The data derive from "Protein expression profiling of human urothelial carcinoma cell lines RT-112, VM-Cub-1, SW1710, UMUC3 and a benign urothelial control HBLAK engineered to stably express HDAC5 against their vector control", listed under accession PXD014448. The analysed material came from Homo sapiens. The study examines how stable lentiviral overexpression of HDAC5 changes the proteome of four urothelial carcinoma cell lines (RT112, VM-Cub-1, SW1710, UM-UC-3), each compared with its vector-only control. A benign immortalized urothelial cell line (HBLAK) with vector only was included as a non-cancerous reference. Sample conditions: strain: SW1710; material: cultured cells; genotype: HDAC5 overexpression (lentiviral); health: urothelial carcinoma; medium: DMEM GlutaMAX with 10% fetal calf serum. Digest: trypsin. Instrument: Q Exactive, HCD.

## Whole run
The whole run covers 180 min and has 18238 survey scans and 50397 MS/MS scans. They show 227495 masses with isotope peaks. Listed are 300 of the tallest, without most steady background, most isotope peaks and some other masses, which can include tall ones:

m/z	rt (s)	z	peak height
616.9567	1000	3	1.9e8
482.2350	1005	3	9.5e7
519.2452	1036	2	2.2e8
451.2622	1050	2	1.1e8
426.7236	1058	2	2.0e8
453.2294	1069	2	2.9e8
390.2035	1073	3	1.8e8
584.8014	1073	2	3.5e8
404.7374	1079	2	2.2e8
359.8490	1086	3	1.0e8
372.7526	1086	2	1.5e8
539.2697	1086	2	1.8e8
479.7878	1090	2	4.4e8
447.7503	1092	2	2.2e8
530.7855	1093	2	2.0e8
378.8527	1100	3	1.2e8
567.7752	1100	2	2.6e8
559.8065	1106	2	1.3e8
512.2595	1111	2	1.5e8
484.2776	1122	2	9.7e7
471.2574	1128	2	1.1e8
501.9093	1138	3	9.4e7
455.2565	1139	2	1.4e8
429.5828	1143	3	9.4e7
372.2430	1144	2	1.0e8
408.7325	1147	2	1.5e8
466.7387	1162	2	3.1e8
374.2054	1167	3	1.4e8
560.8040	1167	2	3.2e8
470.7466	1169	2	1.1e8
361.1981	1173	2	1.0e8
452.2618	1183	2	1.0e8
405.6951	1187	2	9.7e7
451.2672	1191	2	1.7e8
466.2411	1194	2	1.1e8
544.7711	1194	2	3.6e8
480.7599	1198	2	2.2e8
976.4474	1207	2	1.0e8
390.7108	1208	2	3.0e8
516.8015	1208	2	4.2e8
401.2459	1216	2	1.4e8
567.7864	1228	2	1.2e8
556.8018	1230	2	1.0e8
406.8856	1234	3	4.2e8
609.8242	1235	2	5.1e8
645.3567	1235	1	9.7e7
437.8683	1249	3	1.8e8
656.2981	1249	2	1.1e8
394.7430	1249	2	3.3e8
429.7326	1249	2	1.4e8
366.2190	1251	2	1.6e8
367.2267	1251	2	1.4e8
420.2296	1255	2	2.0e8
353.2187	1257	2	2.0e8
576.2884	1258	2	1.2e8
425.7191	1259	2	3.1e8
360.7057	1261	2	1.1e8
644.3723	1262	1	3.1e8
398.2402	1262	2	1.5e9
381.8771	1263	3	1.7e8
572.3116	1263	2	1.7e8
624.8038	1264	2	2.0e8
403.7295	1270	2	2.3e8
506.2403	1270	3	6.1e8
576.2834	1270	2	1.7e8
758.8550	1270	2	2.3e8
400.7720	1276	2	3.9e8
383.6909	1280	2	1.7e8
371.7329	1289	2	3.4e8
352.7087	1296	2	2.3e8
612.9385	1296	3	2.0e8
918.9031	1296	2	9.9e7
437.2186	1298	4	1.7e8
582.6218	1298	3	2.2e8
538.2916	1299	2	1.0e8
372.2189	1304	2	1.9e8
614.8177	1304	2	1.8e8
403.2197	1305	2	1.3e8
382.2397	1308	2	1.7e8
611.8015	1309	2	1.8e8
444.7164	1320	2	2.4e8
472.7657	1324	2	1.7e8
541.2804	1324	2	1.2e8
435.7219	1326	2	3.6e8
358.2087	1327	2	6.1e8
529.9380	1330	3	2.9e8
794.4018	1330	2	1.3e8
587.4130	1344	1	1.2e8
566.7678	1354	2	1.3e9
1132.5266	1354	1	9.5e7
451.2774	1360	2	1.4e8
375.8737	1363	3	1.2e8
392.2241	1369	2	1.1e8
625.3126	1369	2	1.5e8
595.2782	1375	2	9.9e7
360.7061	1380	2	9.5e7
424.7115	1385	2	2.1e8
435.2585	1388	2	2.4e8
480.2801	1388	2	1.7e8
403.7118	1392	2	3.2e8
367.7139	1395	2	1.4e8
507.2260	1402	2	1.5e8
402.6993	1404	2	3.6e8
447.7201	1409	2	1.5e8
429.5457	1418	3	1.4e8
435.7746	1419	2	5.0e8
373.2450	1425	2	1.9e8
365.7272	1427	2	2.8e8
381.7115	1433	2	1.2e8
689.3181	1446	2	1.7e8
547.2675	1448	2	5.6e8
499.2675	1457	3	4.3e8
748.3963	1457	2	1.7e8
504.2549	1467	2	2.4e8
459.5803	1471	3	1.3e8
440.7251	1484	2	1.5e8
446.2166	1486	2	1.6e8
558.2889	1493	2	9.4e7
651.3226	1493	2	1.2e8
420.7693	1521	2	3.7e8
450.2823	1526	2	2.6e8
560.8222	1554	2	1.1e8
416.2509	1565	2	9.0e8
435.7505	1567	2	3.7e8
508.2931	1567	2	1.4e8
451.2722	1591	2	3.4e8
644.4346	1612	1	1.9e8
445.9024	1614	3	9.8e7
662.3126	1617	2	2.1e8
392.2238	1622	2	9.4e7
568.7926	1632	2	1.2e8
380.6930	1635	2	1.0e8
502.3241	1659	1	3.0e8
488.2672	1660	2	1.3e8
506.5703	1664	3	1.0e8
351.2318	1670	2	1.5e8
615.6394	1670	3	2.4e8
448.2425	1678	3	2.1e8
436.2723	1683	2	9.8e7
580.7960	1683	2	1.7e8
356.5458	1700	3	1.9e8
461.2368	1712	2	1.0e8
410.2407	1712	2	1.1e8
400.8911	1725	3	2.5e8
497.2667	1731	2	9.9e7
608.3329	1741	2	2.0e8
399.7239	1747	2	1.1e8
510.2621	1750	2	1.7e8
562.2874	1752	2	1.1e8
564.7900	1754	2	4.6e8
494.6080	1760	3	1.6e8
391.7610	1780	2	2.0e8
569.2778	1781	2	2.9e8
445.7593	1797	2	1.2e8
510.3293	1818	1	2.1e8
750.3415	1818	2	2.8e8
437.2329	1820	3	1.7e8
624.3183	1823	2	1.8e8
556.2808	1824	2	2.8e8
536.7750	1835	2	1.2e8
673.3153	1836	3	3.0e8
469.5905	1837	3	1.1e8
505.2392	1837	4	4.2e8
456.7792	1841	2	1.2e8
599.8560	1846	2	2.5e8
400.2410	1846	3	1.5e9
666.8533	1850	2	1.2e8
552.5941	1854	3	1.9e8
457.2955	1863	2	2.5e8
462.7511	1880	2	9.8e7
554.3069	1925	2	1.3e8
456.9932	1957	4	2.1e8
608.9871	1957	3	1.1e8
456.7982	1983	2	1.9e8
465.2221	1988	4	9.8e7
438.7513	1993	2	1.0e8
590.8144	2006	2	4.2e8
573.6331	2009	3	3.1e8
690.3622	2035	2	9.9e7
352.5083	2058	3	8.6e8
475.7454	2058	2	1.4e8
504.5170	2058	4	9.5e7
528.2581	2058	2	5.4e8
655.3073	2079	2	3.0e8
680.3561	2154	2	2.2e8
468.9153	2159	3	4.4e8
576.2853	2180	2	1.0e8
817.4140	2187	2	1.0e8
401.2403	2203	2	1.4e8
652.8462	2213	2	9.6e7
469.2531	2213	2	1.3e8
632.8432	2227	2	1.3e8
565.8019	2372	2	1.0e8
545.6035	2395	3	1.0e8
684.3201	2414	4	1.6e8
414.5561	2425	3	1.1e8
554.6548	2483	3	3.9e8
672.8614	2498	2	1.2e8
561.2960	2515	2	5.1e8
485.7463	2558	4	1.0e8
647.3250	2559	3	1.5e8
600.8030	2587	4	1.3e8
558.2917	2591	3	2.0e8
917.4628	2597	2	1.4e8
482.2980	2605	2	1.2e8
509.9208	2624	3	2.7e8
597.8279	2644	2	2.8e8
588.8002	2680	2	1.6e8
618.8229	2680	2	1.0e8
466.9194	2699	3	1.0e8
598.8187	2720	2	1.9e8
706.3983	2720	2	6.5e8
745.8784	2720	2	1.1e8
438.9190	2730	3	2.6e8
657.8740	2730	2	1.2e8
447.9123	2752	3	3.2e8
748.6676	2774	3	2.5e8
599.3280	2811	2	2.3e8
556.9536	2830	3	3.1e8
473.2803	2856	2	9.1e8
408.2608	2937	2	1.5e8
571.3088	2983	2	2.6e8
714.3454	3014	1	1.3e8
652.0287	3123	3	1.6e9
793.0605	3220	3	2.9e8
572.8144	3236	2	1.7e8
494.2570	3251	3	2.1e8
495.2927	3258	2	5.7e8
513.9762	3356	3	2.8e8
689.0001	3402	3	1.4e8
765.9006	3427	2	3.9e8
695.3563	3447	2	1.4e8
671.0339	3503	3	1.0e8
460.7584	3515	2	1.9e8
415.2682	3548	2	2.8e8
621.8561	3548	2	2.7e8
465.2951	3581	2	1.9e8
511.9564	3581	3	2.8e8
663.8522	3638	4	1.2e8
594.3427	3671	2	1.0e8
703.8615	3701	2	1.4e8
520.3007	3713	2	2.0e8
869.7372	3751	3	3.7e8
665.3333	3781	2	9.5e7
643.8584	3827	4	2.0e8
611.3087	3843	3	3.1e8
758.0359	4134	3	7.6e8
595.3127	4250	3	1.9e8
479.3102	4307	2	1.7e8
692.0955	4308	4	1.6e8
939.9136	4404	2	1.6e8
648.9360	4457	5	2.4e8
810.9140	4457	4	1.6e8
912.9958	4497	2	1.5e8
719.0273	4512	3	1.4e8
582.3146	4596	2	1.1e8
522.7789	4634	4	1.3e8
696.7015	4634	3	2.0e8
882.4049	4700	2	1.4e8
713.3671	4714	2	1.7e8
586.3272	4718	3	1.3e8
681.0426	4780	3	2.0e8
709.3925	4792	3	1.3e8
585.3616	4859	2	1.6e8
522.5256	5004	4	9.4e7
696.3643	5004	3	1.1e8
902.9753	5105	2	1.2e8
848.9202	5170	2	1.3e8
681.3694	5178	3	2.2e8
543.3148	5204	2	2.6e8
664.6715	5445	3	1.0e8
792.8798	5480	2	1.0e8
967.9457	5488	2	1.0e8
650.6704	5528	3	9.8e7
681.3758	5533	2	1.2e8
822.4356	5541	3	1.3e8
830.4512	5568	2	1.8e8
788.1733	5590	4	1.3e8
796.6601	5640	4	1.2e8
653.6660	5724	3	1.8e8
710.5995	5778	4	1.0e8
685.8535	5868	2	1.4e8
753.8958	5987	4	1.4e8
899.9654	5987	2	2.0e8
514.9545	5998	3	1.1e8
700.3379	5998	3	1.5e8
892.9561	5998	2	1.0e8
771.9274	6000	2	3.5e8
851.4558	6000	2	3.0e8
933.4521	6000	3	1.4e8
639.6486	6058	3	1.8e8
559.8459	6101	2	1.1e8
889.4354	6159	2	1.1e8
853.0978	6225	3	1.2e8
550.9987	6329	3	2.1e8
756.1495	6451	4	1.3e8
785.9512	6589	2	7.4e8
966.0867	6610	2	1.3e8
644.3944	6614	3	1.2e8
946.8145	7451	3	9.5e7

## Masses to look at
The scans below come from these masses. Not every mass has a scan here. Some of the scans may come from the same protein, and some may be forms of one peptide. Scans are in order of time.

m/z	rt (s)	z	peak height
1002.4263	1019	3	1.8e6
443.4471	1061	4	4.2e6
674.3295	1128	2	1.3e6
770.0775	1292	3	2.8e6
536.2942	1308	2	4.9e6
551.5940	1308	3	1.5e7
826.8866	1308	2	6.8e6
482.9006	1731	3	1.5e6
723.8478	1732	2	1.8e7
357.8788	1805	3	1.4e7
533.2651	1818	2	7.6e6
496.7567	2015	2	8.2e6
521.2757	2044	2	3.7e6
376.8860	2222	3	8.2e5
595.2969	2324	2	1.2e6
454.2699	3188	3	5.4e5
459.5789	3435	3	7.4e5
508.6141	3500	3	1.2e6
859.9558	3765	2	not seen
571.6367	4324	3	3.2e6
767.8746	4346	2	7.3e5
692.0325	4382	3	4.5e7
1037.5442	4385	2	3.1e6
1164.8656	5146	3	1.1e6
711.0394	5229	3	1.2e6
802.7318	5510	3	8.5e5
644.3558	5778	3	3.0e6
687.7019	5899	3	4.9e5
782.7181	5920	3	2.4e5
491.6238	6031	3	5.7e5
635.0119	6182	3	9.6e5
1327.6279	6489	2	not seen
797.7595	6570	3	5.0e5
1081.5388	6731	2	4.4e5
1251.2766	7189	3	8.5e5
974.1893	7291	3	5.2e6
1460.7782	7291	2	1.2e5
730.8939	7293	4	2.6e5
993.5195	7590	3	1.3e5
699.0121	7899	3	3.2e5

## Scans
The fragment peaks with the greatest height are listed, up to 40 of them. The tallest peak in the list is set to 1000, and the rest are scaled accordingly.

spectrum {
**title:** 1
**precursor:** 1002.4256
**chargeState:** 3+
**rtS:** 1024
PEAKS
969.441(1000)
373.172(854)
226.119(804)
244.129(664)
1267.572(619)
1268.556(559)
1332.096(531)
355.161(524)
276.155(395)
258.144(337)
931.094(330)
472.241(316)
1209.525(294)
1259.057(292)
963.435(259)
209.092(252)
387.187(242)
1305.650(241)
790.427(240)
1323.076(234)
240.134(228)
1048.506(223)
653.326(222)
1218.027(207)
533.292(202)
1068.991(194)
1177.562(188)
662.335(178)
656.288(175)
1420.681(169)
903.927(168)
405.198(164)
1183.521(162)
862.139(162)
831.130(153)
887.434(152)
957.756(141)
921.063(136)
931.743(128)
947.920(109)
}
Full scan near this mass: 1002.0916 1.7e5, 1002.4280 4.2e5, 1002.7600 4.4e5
Peptide call: unknown

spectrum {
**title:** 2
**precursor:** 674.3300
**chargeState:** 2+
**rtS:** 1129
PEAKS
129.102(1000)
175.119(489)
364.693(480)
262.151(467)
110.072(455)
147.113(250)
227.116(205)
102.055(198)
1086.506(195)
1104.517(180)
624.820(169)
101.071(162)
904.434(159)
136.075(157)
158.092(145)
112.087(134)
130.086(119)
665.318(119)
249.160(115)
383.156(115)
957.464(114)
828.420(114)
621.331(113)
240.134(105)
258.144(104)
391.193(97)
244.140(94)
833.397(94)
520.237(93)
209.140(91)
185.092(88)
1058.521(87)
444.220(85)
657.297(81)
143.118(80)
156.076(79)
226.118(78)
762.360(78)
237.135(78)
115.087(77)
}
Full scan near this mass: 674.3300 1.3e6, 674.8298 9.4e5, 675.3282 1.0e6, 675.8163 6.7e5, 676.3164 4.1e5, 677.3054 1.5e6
Peptide call: SRAEAALEEESR, probability 99%
Protein: SWI/SNF-related matrix-associated actin-dependent regulator of chromatin subfamily E member 1 (SMARCE1, Q969G3)
Annotation: 102.06: immonium E; 112.09: immonium R-NH3; 158.09: y1-NH3; 175.12: y1; 227.12: b2-NH3; 244.14: b2; 262.15: y2; 391.19: y3; 444.22: b4; 520.24: y4; 665.32: parent-H2O^2; 762.36: y6; 828.42: b8; 833.40: y7; 904.43: y8; 957.46: b9; 1086.51: b10; 1104.52: y10

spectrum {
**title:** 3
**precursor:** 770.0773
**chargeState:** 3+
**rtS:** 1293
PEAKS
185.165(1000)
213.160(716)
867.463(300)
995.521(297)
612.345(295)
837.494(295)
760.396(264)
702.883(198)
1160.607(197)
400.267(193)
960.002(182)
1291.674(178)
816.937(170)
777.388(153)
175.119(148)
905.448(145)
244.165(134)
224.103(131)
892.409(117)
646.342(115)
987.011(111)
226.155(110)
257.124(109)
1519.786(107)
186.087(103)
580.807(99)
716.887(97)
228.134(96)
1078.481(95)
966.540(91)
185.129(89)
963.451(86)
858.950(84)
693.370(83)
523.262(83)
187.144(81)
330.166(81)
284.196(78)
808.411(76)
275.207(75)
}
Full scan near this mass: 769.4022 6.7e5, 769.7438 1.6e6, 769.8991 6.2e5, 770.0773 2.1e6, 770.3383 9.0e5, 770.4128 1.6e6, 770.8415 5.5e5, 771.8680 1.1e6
Peptide call: LRNM(ox)TDFRLAGLDITDATLR, probability 90%
Protein: Lysine-specific demethylase 2A (KDM2A, Q9Y2K7)
Annotation: 175.12: y1; 646.34: b11^2; 702.88: b12^2; 760.40: b13^2; 816.94: b14^2; 858.95: b15-NH3^2; 867.46: b15^2; 1291.67: b11; 1519.79: b13

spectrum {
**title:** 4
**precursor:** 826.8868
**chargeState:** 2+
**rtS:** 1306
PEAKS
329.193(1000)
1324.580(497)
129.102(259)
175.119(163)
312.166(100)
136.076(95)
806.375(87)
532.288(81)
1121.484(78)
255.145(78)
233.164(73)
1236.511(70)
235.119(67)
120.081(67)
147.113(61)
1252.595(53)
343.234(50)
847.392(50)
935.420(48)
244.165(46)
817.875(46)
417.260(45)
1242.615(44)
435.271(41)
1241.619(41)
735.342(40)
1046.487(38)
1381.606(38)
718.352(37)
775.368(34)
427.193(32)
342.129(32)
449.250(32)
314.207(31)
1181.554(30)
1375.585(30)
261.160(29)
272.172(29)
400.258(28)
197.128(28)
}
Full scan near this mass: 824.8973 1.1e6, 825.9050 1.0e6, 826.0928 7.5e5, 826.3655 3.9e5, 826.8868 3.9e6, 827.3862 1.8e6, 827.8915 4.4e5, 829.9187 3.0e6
Peptide call: IFRDGEEAGAYDGPR, probability 99%
Protein: Protein disulfide-isomerase A3 (PDIA3, P30101)
Annotation: 120.08: immonium F; 136.08: immonium Y; 175.12: y1; 233.16: a2; 255.15: y2-NH3; 261.16: b2; 272.17: y2; 312.17: y3-NH3; 329.19: y3; 417.26: b3; 427.19: y4-NH3; 532.29: b4; 718.35: b6; 735.34: y7; 806.38: y8; 817.88: parent-H2O^2; 847.39: b7; 935.42: y9; 1046.49: b10; 1121.48: y11; 1236.51: y12; 1324.58: b12; 1375.59: y13-NH3; 1381.61: b13

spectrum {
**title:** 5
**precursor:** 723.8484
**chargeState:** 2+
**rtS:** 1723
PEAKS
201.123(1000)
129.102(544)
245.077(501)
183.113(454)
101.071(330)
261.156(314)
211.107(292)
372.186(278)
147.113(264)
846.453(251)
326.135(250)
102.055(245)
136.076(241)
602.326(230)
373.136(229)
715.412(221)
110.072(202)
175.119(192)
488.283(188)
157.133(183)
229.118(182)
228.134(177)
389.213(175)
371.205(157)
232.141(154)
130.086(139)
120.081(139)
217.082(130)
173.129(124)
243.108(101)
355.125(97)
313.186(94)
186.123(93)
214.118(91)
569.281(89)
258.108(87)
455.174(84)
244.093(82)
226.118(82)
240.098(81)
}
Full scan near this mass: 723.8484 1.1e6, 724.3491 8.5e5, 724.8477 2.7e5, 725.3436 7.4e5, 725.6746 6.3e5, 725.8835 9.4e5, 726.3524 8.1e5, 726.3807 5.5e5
Peptide call: EVDEQMLNVQNK, probability 99%
Protein: Tubulin beta chain (TUBB, P07437) (or a close relative)
Annotation: 101.07: immonium Q; 102.06: a1; 129.10: y1-H2O; 130.09: y1-NH3; 147.11: y1; 186.12: internal NV-CO; 201.12: a2; 211.11: b2-H2O; 214.12: internal NV; 217.08: internal DE-CO; 228.13: internal LN; 229.12: b2; 240.10: internal EQ-H2O; 243.11: internal QN; 245.08: internal DE; 258.11: internal EQ; 261.16: y2; 326.14: b3-H2O; 355.13: internal DEQ-H2O; 371.21: y3-H2O; 372.19: y3-NH3; 373.14: internal DEQ; 389.21: y3; 455.17: b4-H2O; 488.28: y4; 602.33: y5; 715.41: y6; 846.45: y7

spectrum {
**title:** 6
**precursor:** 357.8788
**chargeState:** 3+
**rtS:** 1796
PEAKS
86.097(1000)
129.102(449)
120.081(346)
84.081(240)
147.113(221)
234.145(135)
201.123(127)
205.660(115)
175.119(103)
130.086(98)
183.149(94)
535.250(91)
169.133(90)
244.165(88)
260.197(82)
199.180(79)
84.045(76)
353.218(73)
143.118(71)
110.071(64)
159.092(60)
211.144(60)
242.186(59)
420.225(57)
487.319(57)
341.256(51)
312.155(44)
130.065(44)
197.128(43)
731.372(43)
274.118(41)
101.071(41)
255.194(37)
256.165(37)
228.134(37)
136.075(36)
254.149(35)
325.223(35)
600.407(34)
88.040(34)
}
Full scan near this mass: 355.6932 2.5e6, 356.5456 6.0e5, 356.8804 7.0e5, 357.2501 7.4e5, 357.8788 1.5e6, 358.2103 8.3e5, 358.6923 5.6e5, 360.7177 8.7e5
Peptide call: IKVPVDWSK, probability 99%
Protein: Plastin-3 (PLS3, P13797)
Annotation: 84.08: immonium K-NH3; 86.10: immonium L/I; 88.04: immonium D; 129.10: y1-H2O; 130.09: y1-NH3; 147.11: y1; 159.09: immonium W; 169.13: internal VP-CO; 197.13: internal VP; 211.14: b4-NH3^2; 234.15: y2; 242.19: b2; 274.12: internal WS; 312.16: internal PVD; 325.22: internal KVP; 341.26: b3; 420.23: y3; 535.25: y4; 731.37: y6

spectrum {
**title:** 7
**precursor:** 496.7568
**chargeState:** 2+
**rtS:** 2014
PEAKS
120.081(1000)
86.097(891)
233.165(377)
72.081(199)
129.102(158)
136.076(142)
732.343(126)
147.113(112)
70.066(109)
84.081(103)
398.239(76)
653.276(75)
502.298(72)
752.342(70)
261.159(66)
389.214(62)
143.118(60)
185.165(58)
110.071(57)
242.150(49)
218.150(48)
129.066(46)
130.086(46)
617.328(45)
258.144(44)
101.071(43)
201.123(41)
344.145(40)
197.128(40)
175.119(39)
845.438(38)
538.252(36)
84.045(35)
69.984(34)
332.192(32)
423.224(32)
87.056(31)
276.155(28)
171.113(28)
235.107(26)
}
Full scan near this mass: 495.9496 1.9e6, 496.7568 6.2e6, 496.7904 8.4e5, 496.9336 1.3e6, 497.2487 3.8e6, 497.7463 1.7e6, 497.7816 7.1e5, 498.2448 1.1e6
Peptide call: FLDDLGNAK, probability 99%
Protein: BAG family molecular chaperone regulator 2 (BAG2, O95816)
Annotation: 84.08: immonium K-NH3; 86.10: immonium L/I; 87.06: immonium N; 120.08: immonium F; 129.10: y1-H2O; 130.09: y1-NH3; 143.12: internal LG-CO; 147.11: y1; 171.11: internal LG; 201.12: y2-NH3; 218.15: y2; 233.17: a2; 261.16: b2; 332.19: y3; 344.15: internal LDD; 389.21: y4; 423.22: y8^2; 502.30: y5; 617.33: y6; 732.34: y7; 845.44: y8

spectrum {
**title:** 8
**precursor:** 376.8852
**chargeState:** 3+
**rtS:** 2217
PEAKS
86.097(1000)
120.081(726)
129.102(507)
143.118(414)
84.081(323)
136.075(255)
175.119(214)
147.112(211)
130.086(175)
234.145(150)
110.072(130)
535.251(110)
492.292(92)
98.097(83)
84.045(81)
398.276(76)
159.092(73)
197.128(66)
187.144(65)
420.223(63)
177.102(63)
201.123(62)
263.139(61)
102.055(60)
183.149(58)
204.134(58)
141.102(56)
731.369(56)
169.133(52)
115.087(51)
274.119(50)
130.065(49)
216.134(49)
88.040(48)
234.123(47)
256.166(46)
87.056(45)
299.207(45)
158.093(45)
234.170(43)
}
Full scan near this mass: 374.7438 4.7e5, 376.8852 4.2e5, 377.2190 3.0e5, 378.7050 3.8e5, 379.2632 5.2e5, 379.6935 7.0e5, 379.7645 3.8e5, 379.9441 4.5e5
Relative to scan 6, the neutral mass is about 57.02 Da heavier. Shared peaks include scan 6's y1, y2, y3, y4 and y6. Moved by the same mass: that scan's b2 to 299.21, b3 to 398.28.
Peptide call: (cam)-IKVPVDWSK, probability 65%; else IK(cam)VPVDWSK, probability 10%; else none of these, probability 25%
The doubt is over which residue is modified.
Protein: Plastin-3 (PLS3, P13797), if the peptide is right
Annotation (top candidate): 84.08: immonium K-NH3; 86.10: immonium L/I; 88.04: immonium D; 129.10: y1-H2O; 130.09: y1-NH3; 141.10: b2-H2O^2; 143.12: a1; 147.11: y1; 159.09: immonium W; 169.13: internal VP-CO; 197.13: internal VP; 216.13: y2-H2O; 234.15: y2; 274.12: internal WS; 299.21: b2; 398.28: b3; 420.22: y3; 535.25: y4; 731.37: y6

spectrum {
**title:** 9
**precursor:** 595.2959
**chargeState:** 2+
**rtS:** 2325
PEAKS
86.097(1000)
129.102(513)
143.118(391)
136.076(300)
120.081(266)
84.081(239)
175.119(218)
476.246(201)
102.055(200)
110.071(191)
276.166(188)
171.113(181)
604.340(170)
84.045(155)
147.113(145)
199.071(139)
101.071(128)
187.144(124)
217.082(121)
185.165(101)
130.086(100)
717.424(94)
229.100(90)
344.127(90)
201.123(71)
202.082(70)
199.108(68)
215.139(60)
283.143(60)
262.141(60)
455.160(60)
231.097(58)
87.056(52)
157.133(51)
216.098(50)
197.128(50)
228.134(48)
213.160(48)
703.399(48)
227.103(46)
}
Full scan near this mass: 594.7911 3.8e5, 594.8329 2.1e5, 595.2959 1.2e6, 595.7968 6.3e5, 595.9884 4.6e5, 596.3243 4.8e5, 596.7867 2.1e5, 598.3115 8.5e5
Peptide call: C(pyrocam)ISELKAETR, probability 70%; else none of these, probability 30%
Protein: Nuclear mitotic apparatus protein 1 (NUMA1, Q14980), if the peptide is right
Annotation: 84.05: immonium E-H2O; 84.08: immonium K-NH3; 86.10: immonium L/I; 102.06: immonium E; 175.12: y1; 229.10: a2; 276.17: y2; 344.13: b3; 455.16: b4-H2O; 476.25: y4; 604.34: y5; 717.42: y6

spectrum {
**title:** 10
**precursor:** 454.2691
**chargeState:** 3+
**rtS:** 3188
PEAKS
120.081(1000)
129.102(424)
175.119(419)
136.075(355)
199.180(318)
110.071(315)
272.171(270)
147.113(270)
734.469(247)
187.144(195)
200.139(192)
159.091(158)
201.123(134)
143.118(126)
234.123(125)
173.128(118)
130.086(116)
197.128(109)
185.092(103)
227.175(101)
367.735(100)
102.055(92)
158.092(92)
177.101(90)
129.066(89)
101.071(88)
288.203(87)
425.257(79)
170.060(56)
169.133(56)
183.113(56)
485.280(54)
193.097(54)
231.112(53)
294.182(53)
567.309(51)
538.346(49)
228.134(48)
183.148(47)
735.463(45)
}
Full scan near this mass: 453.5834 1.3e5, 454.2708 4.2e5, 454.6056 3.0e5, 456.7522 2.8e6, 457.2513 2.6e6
Peptide call: LLDPSTPVHILR, probability 90%
Protein: DDB1- and CUL4-associated factor 16 (DCAF16, Q9NXF7)
Annotation: 110.07: immonium H; 158.09: y1-NH3; 175.12: y1; 199.18: a2; 227.18: b2; 288.20: y2; 367.74: y6^2; 538.35: y4; 734.47: y6

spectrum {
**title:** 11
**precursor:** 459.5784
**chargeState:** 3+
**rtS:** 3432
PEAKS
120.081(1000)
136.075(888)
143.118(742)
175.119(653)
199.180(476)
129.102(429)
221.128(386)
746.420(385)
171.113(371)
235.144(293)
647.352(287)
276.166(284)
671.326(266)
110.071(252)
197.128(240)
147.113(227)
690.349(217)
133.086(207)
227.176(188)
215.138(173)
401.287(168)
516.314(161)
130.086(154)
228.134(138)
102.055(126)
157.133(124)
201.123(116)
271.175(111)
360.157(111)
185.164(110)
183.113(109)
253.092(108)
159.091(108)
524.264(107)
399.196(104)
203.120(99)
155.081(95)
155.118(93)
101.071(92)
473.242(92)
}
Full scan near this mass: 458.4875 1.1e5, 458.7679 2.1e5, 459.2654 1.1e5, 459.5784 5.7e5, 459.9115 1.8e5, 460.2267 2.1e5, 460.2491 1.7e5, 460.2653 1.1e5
Peptide call: YVLNFLEVHDK, probability 60%; else none of these, probability 40%
Protein: Schlafen family member 5 (SLFN5, Q08AF3), if the peptide is right
Annotation: 102.06: immonium E; 110.07: immonium H; 120.08: immonium F; 129.10: y1-H2O; 130.09: y1-NH3; 136.08: immonium Y; 147.11: y1; 235.14: a2; 399.20: y3; 473.24: b4-NH3

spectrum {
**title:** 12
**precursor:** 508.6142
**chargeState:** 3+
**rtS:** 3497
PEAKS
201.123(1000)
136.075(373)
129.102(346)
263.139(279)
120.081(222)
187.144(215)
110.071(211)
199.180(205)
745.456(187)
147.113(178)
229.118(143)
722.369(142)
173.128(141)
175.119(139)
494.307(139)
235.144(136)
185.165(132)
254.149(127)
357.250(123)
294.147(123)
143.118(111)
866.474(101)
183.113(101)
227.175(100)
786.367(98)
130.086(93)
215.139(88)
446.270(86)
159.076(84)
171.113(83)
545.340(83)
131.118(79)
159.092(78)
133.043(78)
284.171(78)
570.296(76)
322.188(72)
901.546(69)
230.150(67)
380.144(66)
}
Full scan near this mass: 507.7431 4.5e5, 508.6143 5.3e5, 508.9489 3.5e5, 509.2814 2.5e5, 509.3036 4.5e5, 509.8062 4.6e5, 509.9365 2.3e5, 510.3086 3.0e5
Peptide call: ASLLLC(cam)GSDLPLHK, probability 90%
Protein: Nesprin-2 (SYNE2, Q8WXH0)
Annotation: 110.07: immonium H; 129.10: y1-H2O; 130.09: y1-NH3; 133.04: immonium C(cam); 147.11: y1; 159.08: b2; 254.15: b3-H2O; 284.17: y2; 494.31: y4; 570.30: y10^2; 866.47: y8

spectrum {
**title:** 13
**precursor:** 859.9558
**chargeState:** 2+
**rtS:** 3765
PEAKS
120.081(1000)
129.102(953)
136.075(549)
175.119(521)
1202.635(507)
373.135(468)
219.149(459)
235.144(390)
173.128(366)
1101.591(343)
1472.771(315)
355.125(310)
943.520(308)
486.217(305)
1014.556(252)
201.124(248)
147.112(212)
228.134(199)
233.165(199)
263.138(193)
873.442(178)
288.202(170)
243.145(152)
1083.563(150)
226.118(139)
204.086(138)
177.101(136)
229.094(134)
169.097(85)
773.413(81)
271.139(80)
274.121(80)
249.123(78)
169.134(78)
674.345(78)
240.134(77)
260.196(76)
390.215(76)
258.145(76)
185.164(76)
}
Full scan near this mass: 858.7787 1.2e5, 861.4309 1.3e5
Peptide call: FVGGGVTSAGLVQEEIR, probability 99%
Protein: Poly(ADP-ribose) glycohydrolase (PARG, Q86W56)
Annotation: 120.08: immonium F; 173.13: internal VT-CO; 175.12: y1; 201.12: internal VT; 219.15: a2; 228.13: internal VQ; 240.13: internal GVT-H2O; 258.15: internal GVT; 271.14: internal VGGG; 288.20: y2; 486.22: internal VQEE; 674.35: y5; 773.41: y6; 943.52: y8; 1014.56: y9; 1101.59: y10; 1202.64: y11; 1472.77: y15

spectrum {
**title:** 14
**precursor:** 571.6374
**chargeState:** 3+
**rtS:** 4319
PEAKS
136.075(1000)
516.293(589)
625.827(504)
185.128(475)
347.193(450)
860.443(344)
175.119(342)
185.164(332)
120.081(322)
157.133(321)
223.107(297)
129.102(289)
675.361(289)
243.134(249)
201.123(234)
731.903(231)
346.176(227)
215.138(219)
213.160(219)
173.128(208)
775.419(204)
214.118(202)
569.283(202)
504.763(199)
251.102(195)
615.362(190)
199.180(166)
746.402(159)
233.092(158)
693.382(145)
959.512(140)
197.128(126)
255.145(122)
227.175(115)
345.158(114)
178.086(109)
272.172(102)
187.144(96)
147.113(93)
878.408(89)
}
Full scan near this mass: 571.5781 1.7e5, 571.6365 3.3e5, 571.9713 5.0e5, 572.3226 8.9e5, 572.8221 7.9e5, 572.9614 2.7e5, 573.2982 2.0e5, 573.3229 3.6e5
Peptide call: YSLVLELSDSGAFRR, probability 99%
Protein: Adipocyte plasma membrane-associated protein (APMAP, Q9HDC9)
Annotation: 120.08: immonium F; 136.08: immonium Y; 173.13: internal SL-CO; 175.12: y1; 185.16: internal LV-CO; 201.12: internal SL; 213.16: internal LV; 215.14: internal LE-CO; 223.11: a2; 233.09: b2-H2O; 243.13: internal LE; 251.10: b2; 346.18: b3-H2O; 347.19: y6^2; 504.76: y9^2; 569.28: y10^2; 625.83: y11^2; 675.36: y12^2; 693.38: y6; 731.90: y13^2; 775.42: y14^2; 878.41: y8-NH3

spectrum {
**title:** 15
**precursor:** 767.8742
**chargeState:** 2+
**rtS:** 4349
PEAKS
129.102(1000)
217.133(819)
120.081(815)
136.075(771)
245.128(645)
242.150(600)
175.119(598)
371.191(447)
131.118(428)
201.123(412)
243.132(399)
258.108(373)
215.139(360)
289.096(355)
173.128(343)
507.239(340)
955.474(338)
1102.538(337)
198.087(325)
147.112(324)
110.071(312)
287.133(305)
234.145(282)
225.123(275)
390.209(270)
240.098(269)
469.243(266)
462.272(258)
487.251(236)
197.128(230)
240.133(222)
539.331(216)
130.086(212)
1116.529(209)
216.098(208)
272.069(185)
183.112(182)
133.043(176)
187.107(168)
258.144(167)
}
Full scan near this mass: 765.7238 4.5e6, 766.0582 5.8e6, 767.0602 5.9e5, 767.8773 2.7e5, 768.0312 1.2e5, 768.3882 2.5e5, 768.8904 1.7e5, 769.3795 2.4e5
Peptide call: TSPFFSVYVSADSK, probability 90%
Protein: Endothelin-converting enzyme 1 (ECE1, P42892)
Annotation: 120.08: immonium F; 129.10: y1-H2O; 130.09: y1-NH3; 136.08: immonium Y; 147.11: y1; 234.15: y2; 258.14: a3; 507.24: y5; 955.47: y9; 1102.54: y10

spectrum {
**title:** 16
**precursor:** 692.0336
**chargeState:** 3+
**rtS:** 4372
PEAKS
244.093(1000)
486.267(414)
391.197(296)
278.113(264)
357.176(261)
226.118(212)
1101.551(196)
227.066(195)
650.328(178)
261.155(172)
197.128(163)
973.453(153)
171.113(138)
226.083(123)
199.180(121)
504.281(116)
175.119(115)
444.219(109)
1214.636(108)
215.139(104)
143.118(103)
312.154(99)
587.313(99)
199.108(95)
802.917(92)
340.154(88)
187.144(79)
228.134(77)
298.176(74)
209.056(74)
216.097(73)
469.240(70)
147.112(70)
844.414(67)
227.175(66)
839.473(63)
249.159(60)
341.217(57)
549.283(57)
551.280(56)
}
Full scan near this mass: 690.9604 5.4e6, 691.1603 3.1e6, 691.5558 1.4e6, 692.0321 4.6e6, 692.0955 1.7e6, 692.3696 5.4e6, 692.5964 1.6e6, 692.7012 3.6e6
Peptide call: DQLIYNLLKEEQTPQNK, probability 99%
Protein: L-lactate dehydrogenase A chain (LDHA, P00338)
Annotation: 147.11: y1; 171.11: internal TP-CO; 199.11: internal TP; 199.18: internal LI-CO; 216.10: a2; 226.08: b2-H2O; 226.12: internal PQ; 227.07: b2-NH3; 227.18: internal LI; 228.13: internal NL; 244.09: b2; 261.16: y2; 278.11: internal YN; 341.22: internal NLL; 357.18: b3; 391.20: internal IYN; 469.24: y4-NH3; 486.27: y4; 504.28: internal LIYN; 551.28: y9^2; 587.31: y5; 802.92: y13^2; 844.41: y7; 973.45: y8; 1101.55: y9; 1214.64: y10

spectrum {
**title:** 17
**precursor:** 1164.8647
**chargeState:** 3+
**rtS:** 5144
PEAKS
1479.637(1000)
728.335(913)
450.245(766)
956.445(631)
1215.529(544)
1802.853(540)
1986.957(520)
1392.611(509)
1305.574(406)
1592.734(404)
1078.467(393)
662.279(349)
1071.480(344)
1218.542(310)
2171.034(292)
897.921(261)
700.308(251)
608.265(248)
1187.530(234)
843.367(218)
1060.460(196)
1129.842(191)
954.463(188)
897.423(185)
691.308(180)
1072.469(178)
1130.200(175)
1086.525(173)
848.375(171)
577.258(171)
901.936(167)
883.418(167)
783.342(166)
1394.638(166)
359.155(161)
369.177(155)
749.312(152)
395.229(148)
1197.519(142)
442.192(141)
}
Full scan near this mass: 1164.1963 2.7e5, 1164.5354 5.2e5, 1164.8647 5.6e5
Peptide call: IEAEVEVVEMHDSDISAYTYERTLM(ox)MEQR selected as M+2, probability 30%; else IEAEVEVVEMHDSDISAYTYERTLMM(ox)EQR selected as M+2, probability 25%; else none of these, probability 45%
The doubt is over which residue is modified.
Protein: Solute carrier family 12 member 6 (SLC12A6, Q9UHW9), if the peptide is right
Annotation (top candidate): 691.31: b12^2; 728.34: y11-H2O^2; 783.34: b14-H2O^2; 883.42: b16-H2O^2; 897.92: y14^2; 954.46: y15^2

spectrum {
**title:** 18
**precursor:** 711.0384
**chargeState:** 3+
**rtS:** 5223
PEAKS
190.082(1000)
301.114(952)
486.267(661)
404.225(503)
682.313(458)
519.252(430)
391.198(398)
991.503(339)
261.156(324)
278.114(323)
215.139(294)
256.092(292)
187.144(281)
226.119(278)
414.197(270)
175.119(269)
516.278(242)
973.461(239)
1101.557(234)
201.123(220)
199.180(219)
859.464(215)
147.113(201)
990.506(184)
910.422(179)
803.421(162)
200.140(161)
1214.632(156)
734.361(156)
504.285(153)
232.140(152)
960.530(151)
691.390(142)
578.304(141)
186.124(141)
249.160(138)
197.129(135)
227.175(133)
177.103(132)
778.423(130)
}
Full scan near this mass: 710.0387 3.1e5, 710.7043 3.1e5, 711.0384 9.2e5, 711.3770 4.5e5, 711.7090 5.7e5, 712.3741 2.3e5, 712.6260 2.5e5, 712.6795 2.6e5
Against scan 16, the neutral mass is about 57.01 Da heavier. Shared peaks include scan 16's y1, y2, y4, y8, y9 and y10. Moved by the same mass: scan 16's b2 to 301.11, b3 to 414.20.
Peptide call: (cam)-DQLIYNLLKEEQTPQNK, probability 70%; else none of these, probability 30%
Protein: L-lactate dehydrogenase A chain (LDHA, P00338), if the peptide is right
Annotation: 147.11: y1; 261.16: y2; 301.11: b2; 391.20: internal IYN; 414.20: b3; 486.27: y4; 504.29: internal LIYN; 859.46: y14^2; 973.46: y8; 1101.56: y9; 1214.63: y10

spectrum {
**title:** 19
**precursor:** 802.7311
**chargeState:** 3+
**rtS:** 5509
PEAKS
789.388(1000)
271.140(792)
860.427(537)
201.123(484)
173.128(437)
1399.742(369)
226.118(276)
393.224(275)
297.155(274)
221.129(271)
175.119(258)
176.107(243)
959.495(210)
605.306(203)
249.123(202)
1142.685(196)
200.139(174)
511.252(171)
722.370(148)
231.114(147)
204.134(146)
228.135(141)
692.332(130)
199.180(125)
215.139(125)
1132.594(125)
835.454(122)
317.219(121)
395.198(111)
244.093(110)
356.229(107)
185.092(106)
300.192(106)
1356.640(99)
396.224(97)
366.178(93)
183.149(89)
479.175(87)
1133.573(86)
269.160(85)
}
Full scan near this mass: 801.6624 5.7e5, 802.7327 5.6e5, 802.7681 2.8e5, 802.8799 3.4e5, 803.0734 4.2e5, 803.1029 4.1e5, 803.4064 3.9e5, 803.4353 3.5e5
Peptide call: SLVQDSLSTNSSDLVAPSPDAFR, probability 90%
Protein: TP53-binding protein 1 (TP53BP1, Q12888)
Annotation: 173.13: a2; 175.12: y1; 185.09: internal PS; 200.14: internal VQ-CO; 201.12: b2; 228.14: internal VQ; 244.09: internal QD; 300.19: b3; 393.22: y3; 395.20: y7^2; 605.31: y5; 692.33: y6; 789.39: y7; 860.43: y8; 959.50: y9

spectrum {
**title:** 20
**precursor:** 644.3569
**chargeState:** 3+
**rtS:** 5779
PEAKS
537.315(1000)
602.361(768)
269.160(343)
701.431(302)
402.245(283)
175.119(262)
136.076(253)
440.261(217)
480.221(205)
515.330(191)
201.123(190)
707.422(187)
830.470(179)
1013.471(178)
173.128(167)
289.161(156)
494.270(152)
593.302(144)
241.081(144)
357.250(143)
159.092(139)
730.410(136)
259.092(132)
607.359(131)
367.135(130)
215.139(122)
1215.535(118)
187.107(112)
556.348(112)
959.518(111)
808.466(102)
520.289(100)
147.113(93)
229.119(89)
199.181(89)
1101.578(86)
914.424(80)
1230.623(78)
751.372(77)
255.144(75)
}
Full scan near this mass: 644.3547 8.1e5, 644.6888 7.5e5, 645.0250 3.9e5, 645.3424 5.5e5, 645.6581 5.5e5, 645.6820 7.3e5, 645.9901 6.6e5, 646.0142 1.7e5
Peptide call: KNSLISSLEEEVSILNR, probability 99%
Protein: Nuclear mitotic apparatus protein 1 (NUMA1, Q14980)
Annotation: 175.12: y1; 289.16: y2; 402.25: y3; 515.33: y4; 556.35: b5; 602.36: y5; 701.43: y6; 730.41: b7; 830.47: y7; 959.52: y8; 1101.58: b10; 1230.62: b11

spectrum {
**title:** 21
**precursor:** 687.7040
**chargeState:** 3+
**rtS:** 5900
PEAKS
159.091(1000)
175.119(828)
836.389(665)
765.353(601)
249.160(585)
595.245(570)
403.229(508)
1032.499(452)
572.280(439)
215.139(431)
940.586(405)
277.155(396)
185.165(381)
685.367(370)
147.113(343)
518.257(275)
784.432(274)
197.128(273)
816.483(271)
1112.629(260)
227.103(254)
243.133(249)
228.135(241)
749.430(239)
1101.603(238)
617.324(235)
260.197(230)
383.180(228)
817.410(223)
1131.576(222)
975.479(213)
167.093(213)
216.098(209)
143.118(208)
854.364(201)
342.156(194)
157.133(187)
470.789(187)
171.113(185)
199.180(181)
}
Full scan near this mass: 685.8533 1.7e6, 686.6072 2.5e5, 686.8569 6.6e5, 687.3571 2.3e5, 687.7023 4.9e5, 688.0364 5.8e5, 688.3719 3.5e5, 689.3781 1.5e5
Peptide call: HEAGEALGAIGDPEVLEILK, probability 90%
Protein: Deoxyhypusine hydroxylase (DOHH, Q9BU89)
Annotation: 147.11: y1; 260.20: y2; 383.18: b8^2; 470.79: y8^2; 595.25: b6; 765.35: b8; 836.39: b9; 1112.63: y10

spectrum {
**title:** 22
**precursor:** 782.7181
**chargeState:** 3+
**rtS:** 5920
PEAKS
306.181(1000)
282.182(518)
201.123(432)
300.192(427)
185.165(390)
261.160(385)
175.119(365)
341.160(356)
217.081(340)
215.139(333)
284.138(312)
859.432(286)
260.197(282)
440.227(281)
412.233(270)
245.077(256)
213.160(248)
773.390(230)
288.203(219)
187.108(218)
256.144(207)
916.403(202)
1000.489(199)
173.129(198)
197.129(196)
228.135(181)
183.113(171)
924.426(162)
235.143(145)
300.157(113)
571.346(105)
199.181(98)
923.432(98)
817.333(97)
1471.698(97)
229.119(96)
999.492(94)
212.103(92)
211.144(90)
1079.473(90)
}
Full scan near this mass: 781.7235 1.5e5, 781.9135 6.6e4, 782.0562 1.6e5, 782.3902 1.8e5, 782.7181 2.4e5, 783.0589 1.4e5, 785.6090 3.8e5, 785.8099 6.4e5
Peptide call: LSVLVDEFC(cam)SEFHPNPDVLK selected as M+1, probability 30%; else LSVLVDEFC(cam)SEFHPN(deam)PDVLK, probability 20%; else none of these, probability 50%
A deamidated peptide is hard to tell from a heavier isotope of the unmodified one.
Protein: Mitofusin-1 (MFN1, Q8IWA4), if the peptide is right
Annotation (top candidate): 173.13: a2; 183.11: b2-H2O; 201.12: b2; 260.20: y2; 282.18: b3-H2O; 300.19: b3; 571.35: y5

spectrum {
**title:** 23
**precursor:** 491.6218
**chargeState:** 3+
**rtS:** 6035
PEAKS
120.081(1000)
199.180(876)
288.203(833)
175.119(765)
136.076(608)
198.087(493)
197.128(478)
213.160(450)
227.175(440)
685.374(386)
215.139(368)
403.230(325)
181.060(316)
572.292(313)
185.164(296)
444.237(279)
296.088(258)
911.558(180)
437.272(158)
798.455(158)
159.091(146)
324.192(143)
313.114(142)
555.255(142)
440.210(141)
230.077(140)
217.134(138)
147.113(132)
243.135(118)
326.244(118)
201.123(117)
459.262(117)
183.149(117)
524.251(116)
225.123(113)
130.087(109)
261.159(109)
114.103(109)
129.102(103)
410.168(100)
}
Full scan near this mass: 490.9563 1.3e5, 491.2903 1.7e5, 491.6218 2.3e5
Peptide call: ELLESLLQADIVK selected as M+2, probability 60%; else TPFLLVGTQIDLR, probability 15%; else none of these, probability 25%
More than one peptide fits the precursor and some of the fragments.
Protein: Isoform 4 of Sperm flagellar protein 2 (SPEF2, Q9C093-4), if the peptide is right
Annotation (top candidate): 129.10: y1-H2O; 130.09: y1-NH3; 147.11: y1; 215.14: a2; 225.12: b2-H2O; 243.14: b2; 572.29: b5; 685.37: b6; 798.46: b7

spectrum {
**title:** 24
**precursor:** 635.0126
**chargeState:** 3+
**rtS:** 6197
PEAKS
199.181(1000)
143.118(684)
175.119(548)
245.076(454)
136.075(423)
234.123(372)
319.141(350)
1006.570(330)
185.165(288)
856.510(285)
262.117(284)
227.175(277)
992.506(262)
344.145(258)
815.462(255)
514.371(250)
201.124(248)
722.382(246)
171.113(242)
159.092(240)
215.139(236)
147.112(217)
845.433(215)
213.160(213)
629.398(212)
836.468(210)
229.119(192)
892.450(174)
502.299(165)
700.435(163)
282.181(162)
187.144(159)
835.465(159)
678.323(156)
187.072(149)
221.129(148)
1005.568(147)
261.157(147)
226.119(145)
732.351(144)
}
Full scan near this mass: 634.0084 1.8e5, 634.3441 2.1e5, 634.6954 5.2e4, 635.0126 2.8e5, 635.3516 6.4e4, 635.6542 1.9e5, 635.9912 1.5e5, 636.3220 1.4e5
Against scan 7, this peptide measures about 910.52 Da heavier. The peaks in common include scan 7's y1, y5, y7 and y8.
Peptide call: IIDEVVNKFLDDLGNAK, probability 90%
Protein: BAG family molecular chaperone regulator 2 (BAG2, O95816)
Annotation: 147.11: y1; 199.18: a2; 201.12: y2-NH3; 227.18: b2; 344.15: internal DEV; 502.30: y5; 732.35: y7; 845.43: y8; 992.51: y9

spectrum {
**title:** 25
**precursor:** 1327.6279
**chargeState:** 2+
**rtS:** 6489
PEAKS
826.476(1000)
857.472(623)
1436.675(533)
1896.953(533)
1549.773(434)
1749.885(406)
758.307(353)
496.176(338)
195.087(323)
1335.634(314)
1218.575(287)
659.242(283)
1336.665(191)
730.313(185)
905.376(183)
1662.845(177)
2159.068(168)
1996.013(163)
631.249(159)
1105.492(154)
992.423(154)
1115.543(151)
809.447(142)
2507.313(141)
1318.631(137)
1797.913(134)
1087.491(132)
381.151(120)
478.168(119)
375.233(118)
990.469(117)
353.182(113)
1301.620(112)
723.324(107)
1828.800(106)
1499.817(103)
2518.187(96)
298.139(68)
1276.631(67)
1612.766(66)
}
Peptide call: HGGEDYVFSLLTGYC(cam)EPPTGVSLR, probability 99%
Protein: Cytochrome c1, heme protein, mitochondrial (CYC1, P08574)
Annotation: 195.09: b2; 353.18: internal PPTG; 375.23: y3; 381.15: b4; 478.17: b5-H2O; 496.18: b5; 631.25: a6; 659.24: b6; 730.31: a7; 758.31: b7; 809.45: y8-NH3; 826.48: y8; 905.38: b8; 1087.49: b10-H2O; 1105.49: b10; 1115.54: y10; 1218.58: b11; 1301.62: b12-H2O; 1318.63: parent-H2O^2; 1335.63: y12; 1436.68: y13; 1549.77: y14; 1662.85: y15; 1749.89: y16; 1828.80: b16; 1896.95: y17; 1996.01: y18; 2159.07: y19

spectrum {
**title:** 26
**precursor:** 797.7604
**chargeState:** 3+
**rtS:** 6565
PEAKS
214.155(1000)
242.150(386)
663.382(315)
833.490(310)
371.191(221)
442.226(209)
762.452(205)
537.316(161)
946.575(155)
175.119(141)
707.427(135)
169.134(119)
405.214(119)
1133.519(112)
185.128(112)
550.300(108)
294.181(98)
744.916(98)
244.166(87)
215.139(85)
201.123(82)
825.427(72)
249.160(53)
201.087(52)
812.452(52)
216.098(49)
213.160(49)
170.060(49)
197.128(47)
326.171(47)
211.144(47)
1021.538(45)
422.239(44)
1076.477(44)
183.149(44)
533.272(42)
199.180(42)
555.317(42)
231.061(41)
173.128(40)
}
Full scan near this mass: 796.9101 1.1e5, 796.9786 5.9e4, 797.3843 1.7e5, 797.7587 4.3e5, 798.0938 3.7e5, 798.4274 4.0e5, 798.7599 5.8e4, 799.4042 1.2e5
Peptide call: (cam)-AIEALKEFNEDGALAVLQQFK, probability 75%; else none of these, probability 25%
Protein: Heterogeneous nuclear ribonucleoprotein Q (SYNCRIP, O60506), if the peptide is right
Annotation: 185.13: internal AL; 201.09: internal EA; 213.16: internal VL; 214.16: a2; 242.15: b2; 294.18: y2; 371.19: b3; 405.21: y3-NH3; 422.24: y3; 442.23: b4; 533.27: y4-NH3; 550.30: y4; 555.32: b5; 663.38: y5; 762.45: y6; 812.45: b7; 833.49: y7; 946.58: y8

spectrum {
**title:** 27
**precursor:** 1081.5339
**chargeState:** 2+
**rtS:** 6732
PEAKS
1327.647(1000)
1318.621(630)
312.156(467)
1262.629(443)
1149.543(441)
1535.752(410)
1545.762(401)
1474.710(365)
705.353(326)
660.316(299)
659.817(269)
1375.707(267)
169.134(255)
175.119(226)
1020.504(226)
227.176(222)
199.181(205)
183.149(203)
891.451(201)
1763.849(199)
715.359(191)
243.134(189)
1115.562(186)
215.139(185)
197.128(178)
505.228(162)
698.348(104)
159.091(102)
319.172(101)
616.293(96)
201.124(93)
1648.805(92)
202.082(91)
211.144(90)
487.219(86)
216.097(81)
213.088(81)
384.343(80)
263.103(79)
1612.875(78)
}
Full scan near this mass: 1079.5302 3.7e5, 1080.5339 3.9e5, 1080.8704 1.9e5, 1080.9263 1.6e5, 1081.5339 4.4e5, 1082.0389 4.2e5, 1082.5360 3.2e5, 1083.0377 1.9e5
Peptide call: TTPVDLC(cam)LLEESVGSLEGSR, probability 99%
Protein: Protein mono-ADP-ribosyltransferase PARP4 (PARP4, Q9UKK3)
Annotation: 175.12: y1; 312.16: internal PVD; 319.17: y3; 705.35: y7; 891.45: y9; 1020.50: y10; 1149.54: y11; 1262.63: y12; 1375.71: y13; 1535.75: y14; 1648.81: y15; 1763.85: y16

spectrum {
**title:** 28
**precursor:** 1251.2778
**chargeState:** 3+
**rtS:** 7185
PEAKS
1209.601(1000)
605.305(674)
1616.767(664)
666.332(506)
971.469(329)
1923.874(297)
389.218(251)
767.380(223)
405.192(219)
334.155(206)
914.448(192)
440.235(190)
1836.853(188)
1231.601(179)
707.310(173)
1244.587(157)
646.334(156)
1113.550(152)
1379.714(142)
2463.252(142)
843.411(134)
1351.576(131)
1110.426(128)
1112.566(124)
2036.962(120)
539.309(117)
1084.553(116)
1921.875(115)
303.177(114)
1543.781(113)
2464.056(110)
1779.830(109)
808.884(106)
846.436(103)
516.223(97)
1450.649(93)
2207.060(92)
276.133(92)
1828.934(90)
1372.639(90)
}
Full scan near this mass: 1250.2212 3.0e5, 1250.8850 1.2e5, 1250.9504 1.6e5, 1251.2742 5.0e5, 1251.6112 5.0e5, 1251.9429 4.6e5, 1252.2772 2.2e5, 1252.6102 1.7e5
Peptide call: LQFWAVTAENEPSAGLLSGYPFQC(cam)LGFTPEHQR selected as M+1, probability 85%; else LQFWAVTAEN(deam)EPSAGLLSGYPFQC(cam)LGFTPEHQR, probability 5%
A deamidated peptide is hard to tell from a heavier isotope of the unmodified one.
Protein: Lysosomal acid glucosylceramidase (GBA1, P04062)
Annotation (top candidate): 276.13: internal QF; 303.18: y2; 334.16: internal FW; 389.22: b3; 405.19: internal FWA; 440.24: y3; 646.33: b5; 666.33: y5; 767.38: y6; 808.88: y13^2; 914.45: y7; 971.47: y8; 1084.55: y9; 1231.60: y22^2; 1244.59: y10; 1372.64: y11; 1616.77: y13; 1779.83: y14; 1836.85: y15; 1923.87: y16; 2036.96: y17; 2207.06: y19

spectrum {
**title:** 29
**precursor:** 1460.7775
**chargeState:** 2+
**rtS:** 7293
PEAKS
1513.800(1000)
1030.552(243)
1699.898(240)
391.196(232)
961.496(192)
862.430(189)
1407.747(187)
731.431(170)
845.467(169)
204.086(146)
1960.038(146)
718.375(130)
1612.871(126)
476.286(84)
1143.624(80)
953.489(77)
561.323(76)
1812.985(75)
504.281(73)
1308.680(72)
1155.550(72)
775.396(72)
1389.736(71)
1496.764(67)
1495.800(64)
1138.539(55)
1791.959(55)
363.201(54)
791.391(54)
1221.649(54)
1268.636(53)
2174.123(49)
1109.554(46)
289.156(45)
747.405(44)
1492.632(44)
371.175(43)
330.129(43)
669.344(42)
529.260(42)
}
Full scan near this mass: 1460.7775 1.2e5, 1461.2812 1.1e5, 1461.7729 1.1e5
Peptide call: GLYGIKDDVFLSVPC(cam)ILGQNGISDLVK, probability 99%
Protein: L-lactate dehydrogenase A chain (LDHA, P00338)
Annotation: 330.13: internal DDV; 363.20: a4; 371.18: internal PC(cam)I; 391.20: b4; 476.29: a5; 504.28: b5; 561.32: y5; 731.43: y7; 747.41: b7; 845.47: y8; 862.43: b8; 961.50: b9; 1030.55: y10; 1143.62: y11; 1221.65: b11; 1308.68: b12; 1389.74: b13-H2O; 1407.75: b13; 1495.80: y14-H2O; 1496.76: y14-NH3; 1513.80: y14; 1612.87: y15; 1699.90: y16; 1812.99: y17; 1960.04: y18

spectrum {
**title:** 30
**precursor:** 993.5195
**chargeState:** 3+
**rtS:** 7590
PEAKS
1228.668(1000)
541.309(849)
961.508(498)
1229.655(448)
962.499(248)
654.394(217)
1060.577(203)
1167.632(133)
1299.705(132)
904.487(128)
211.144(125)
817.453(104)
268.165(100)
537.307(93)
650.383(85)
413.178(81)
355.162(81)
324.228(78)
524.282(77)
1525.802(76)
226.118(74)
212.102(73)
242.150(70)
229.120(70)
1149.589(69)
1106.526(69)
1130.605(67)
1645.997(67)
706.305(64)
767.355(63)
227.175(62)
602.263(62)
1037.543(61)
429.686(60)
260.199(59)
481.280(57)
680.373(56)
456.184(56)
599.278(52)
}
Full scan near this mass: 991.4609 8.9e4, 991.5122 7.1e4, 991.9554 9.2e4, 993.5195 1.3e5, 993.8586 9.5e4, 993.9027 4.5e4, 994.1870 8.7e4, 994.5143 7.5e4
Peptide call: VSPWETSTSSFFPILAPAVGSYLPPTAR, probability 90%
Protein: Protein mono-ADP-ribosyltransferase PARP4 (PARP4, Q9UKK3)
Annotation: 211.14: internal PI; 227.18: internal IL; 268.17: internal PAV; 324.23: internal PIL; 413.18: internal PWE; 524.28: y5-NH3; 541.31: y5; 599.28: b5; 654.39: y6; 817.45: y7; 904.49: y8; 961.51: y9; 1037.54: y20-NH3^2; 1060.58: y10; 1228.67: y12; 1299.71: y13

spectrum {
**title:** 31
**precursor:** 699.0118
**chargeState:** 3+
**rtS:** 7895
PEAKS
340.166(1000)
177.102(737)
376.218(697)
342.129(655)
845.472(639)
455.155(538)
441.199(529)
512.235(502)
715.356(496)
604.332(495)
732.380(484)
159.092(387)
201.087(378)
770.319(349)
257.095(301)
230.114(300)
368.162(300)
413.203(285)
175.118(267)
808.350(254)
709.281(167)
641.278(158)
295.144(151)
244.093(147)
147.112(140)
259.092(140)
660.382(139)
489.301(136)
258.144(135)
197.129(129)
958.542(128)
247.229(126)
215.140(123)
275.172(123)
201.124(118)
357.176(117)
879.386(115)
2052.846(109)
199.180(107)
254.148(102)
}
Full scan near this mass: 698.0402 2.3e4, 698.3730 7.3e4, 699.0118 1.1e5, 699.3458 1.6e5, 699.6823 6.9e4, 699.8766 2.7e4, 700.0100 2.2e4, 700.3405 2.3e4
Peptide call: (cam)-FYPEDVAEELIQDITQK, probability 70%; else none of these, probability 30%
Protein: Ezrin (EZR, P15311), if the peptide is right
Annotation: 147.11: y1; 177.10: a1; 197.13: internal IT-H2O; 201.09: internal AE; 215.14: internal IT; 230.11: internal TQ; 244.09: internal QD; 258.14: y2-NH3; 259.09: internal EE; 275.17: y2; 340.17: a2; 342.13: internal PED; 357.18: internal IQD; 368.16: b2; 376.22: y3; 441.20: internal PEDV; 489.30: y4; 512.24: internal PEDVA; 604.33: y5; 641.28: internal PEDVAE; 709.28: b5; 715.36: y6-NH3; 732.38: y6; 808.35: b6; 845.47: y7; 879.39: b7

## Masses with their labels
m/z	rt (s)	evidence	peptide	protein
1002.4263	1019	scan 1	no label	-
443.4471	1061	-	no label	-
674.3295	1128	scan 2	SRAEAALEEESR	SMARCE1
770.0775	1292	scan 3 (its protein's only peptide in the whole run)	LRNM(ox)TDFRLAGLDITDATLR	KDM2A (rests on one peptide)
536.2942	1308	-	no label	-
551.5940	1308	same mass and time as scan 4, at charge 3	IFRDGEEAGAYDGPR	PDIA3
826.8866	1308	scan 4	IFRDGEEAGAYDGPR	PDIA3
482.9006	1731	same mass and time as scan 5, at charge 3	EVDEQMLNVQNK	TUBB (or a close relative)
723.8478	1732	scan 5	EVDEQMLNVQNK	TUBB (or a close relative)
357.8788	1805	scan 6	IKVPVDWSK	PLS3
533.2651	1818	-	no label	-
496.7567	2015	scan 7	FLDDLGNAK	BAG2
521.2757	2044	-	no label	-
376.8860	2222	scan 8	(cam)-IKVPVDWSK (uncertain)	PLS3, if the peptide is right
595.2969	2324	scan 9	C(pyrocam)ISELKAETR (uncertain)	NUMA1, if the peptide is right
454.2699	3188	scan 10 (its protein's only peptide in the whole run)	LLDPSTPVHILR	DCAF16 (rests on one peptide)
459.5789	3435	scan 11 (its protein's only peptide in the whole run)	YVLNFLEVHDK (uncertain)	SLFN5, if the peptide is right (rests on one peptide)
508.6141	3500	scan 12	ASLLLC(cam)GSDLPLHK	SYNE2
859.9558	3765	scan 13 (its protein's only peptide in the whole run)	FVGGGVTSAGLVQEEIR	PARG (rests on one peptide)
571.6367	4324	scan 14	YSLVLELSDSGAFRR	APMAP
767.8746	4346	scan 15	TSPFFSVYVSADSK	ECE1
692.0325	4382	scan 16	DQLIYNLLKEEQTPQNK	LDHA
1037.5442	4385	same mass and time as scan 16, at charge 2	DQLIYNLLKEEQTPQNK	LDHA
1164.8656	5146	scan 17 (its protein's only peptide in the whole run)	IEAEVEVVEMHDSDISAYTYERTLM(ox)MEQR selected as M+2 (only a guess)	SLC12A6, if the peptide is right (rests on one peptide)
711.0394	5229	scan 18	(cam)-DQLIYNLLKEEQTPQNK (uncertain)	LDHA, if the peptide is right
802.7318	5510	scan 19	SLVQDSLSTNSSDLVAPSPDAFR	TP53BP1
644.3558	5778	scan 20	KNSLISSLEEEVSILNR	NUMA1
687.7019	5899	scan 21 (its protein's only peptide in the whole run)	HEAGEALGAIGDPEVLEILK	DOHH (rests on one peptide)
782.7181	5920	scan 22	LSVLVDEFC(cam)SEFHPNPDVLK selected as M+1 (only a guess)	MFN1, if the peptide is right
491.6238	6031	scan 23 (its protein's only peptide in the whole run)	ELLESLLQADIVK selected as M+2 (uncertain)	SPEF2, if the peptide is right (rests on one peptide)
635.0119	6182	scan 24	IIDEVVNKFLDDLGNAK	BAG2
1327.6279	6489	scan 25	HGGEDYVFSLLTGYC(cam)EPPTGVSLR	CYC1
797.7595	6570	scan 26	(cam)-AIEALKEFNEDGALAVLQQFK (uncertain)	SYNCRIP, if the peptide is right
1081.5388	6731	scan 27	TTPVDLC(cam)LLEESVGSLEGSR	PARP4
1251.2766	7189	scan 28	LQFWAVTAENEPSAGLLSGYPFQC(cam)LGFTPEHQR selected as M+1	GBA1
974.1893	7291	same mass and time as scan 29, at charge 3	GLYGIKDDVFLSVPC(cam)ILGQNGISDLVK	LDHA
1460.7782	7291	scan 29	GLYGIKDDVFLSVPC(cam)ILGQNGISDLVK	LDHA
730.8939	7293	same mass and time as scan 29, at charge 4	GLYGIKDDVFLSVPC(cam)ILGQNGISDLVK	LDHA
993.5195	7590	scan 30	VSPWETSTSSFFPILAPAVGSYLPPTAR	PARP4
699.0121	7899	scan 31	(cam)-FYPEDVAEELIQDITQK (uncertain)	EZR, if the peptide is right

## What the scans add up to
- Scans 7 and 24: 2 peptides of BAG family molecular chaperone regulator 2 (BAG2, O95816). These scans cover residues 116-132 of its 211 residues.
- Scans 16 and 29: 2 peptides of L-lactate dehydrogenase A chain (LDHA, P00338). These scans cover residues 6-22 and 279-305 of its 332 residues. Scan 18 may belong here too.
- Scans 27 and 30: 2 peptides of Protein mono-ADP-ribosyltransferase PARP4 (PARP4, Q9UKK3). These scans cover residues 1305-1332 and 1493-1512 of its 1724 residues.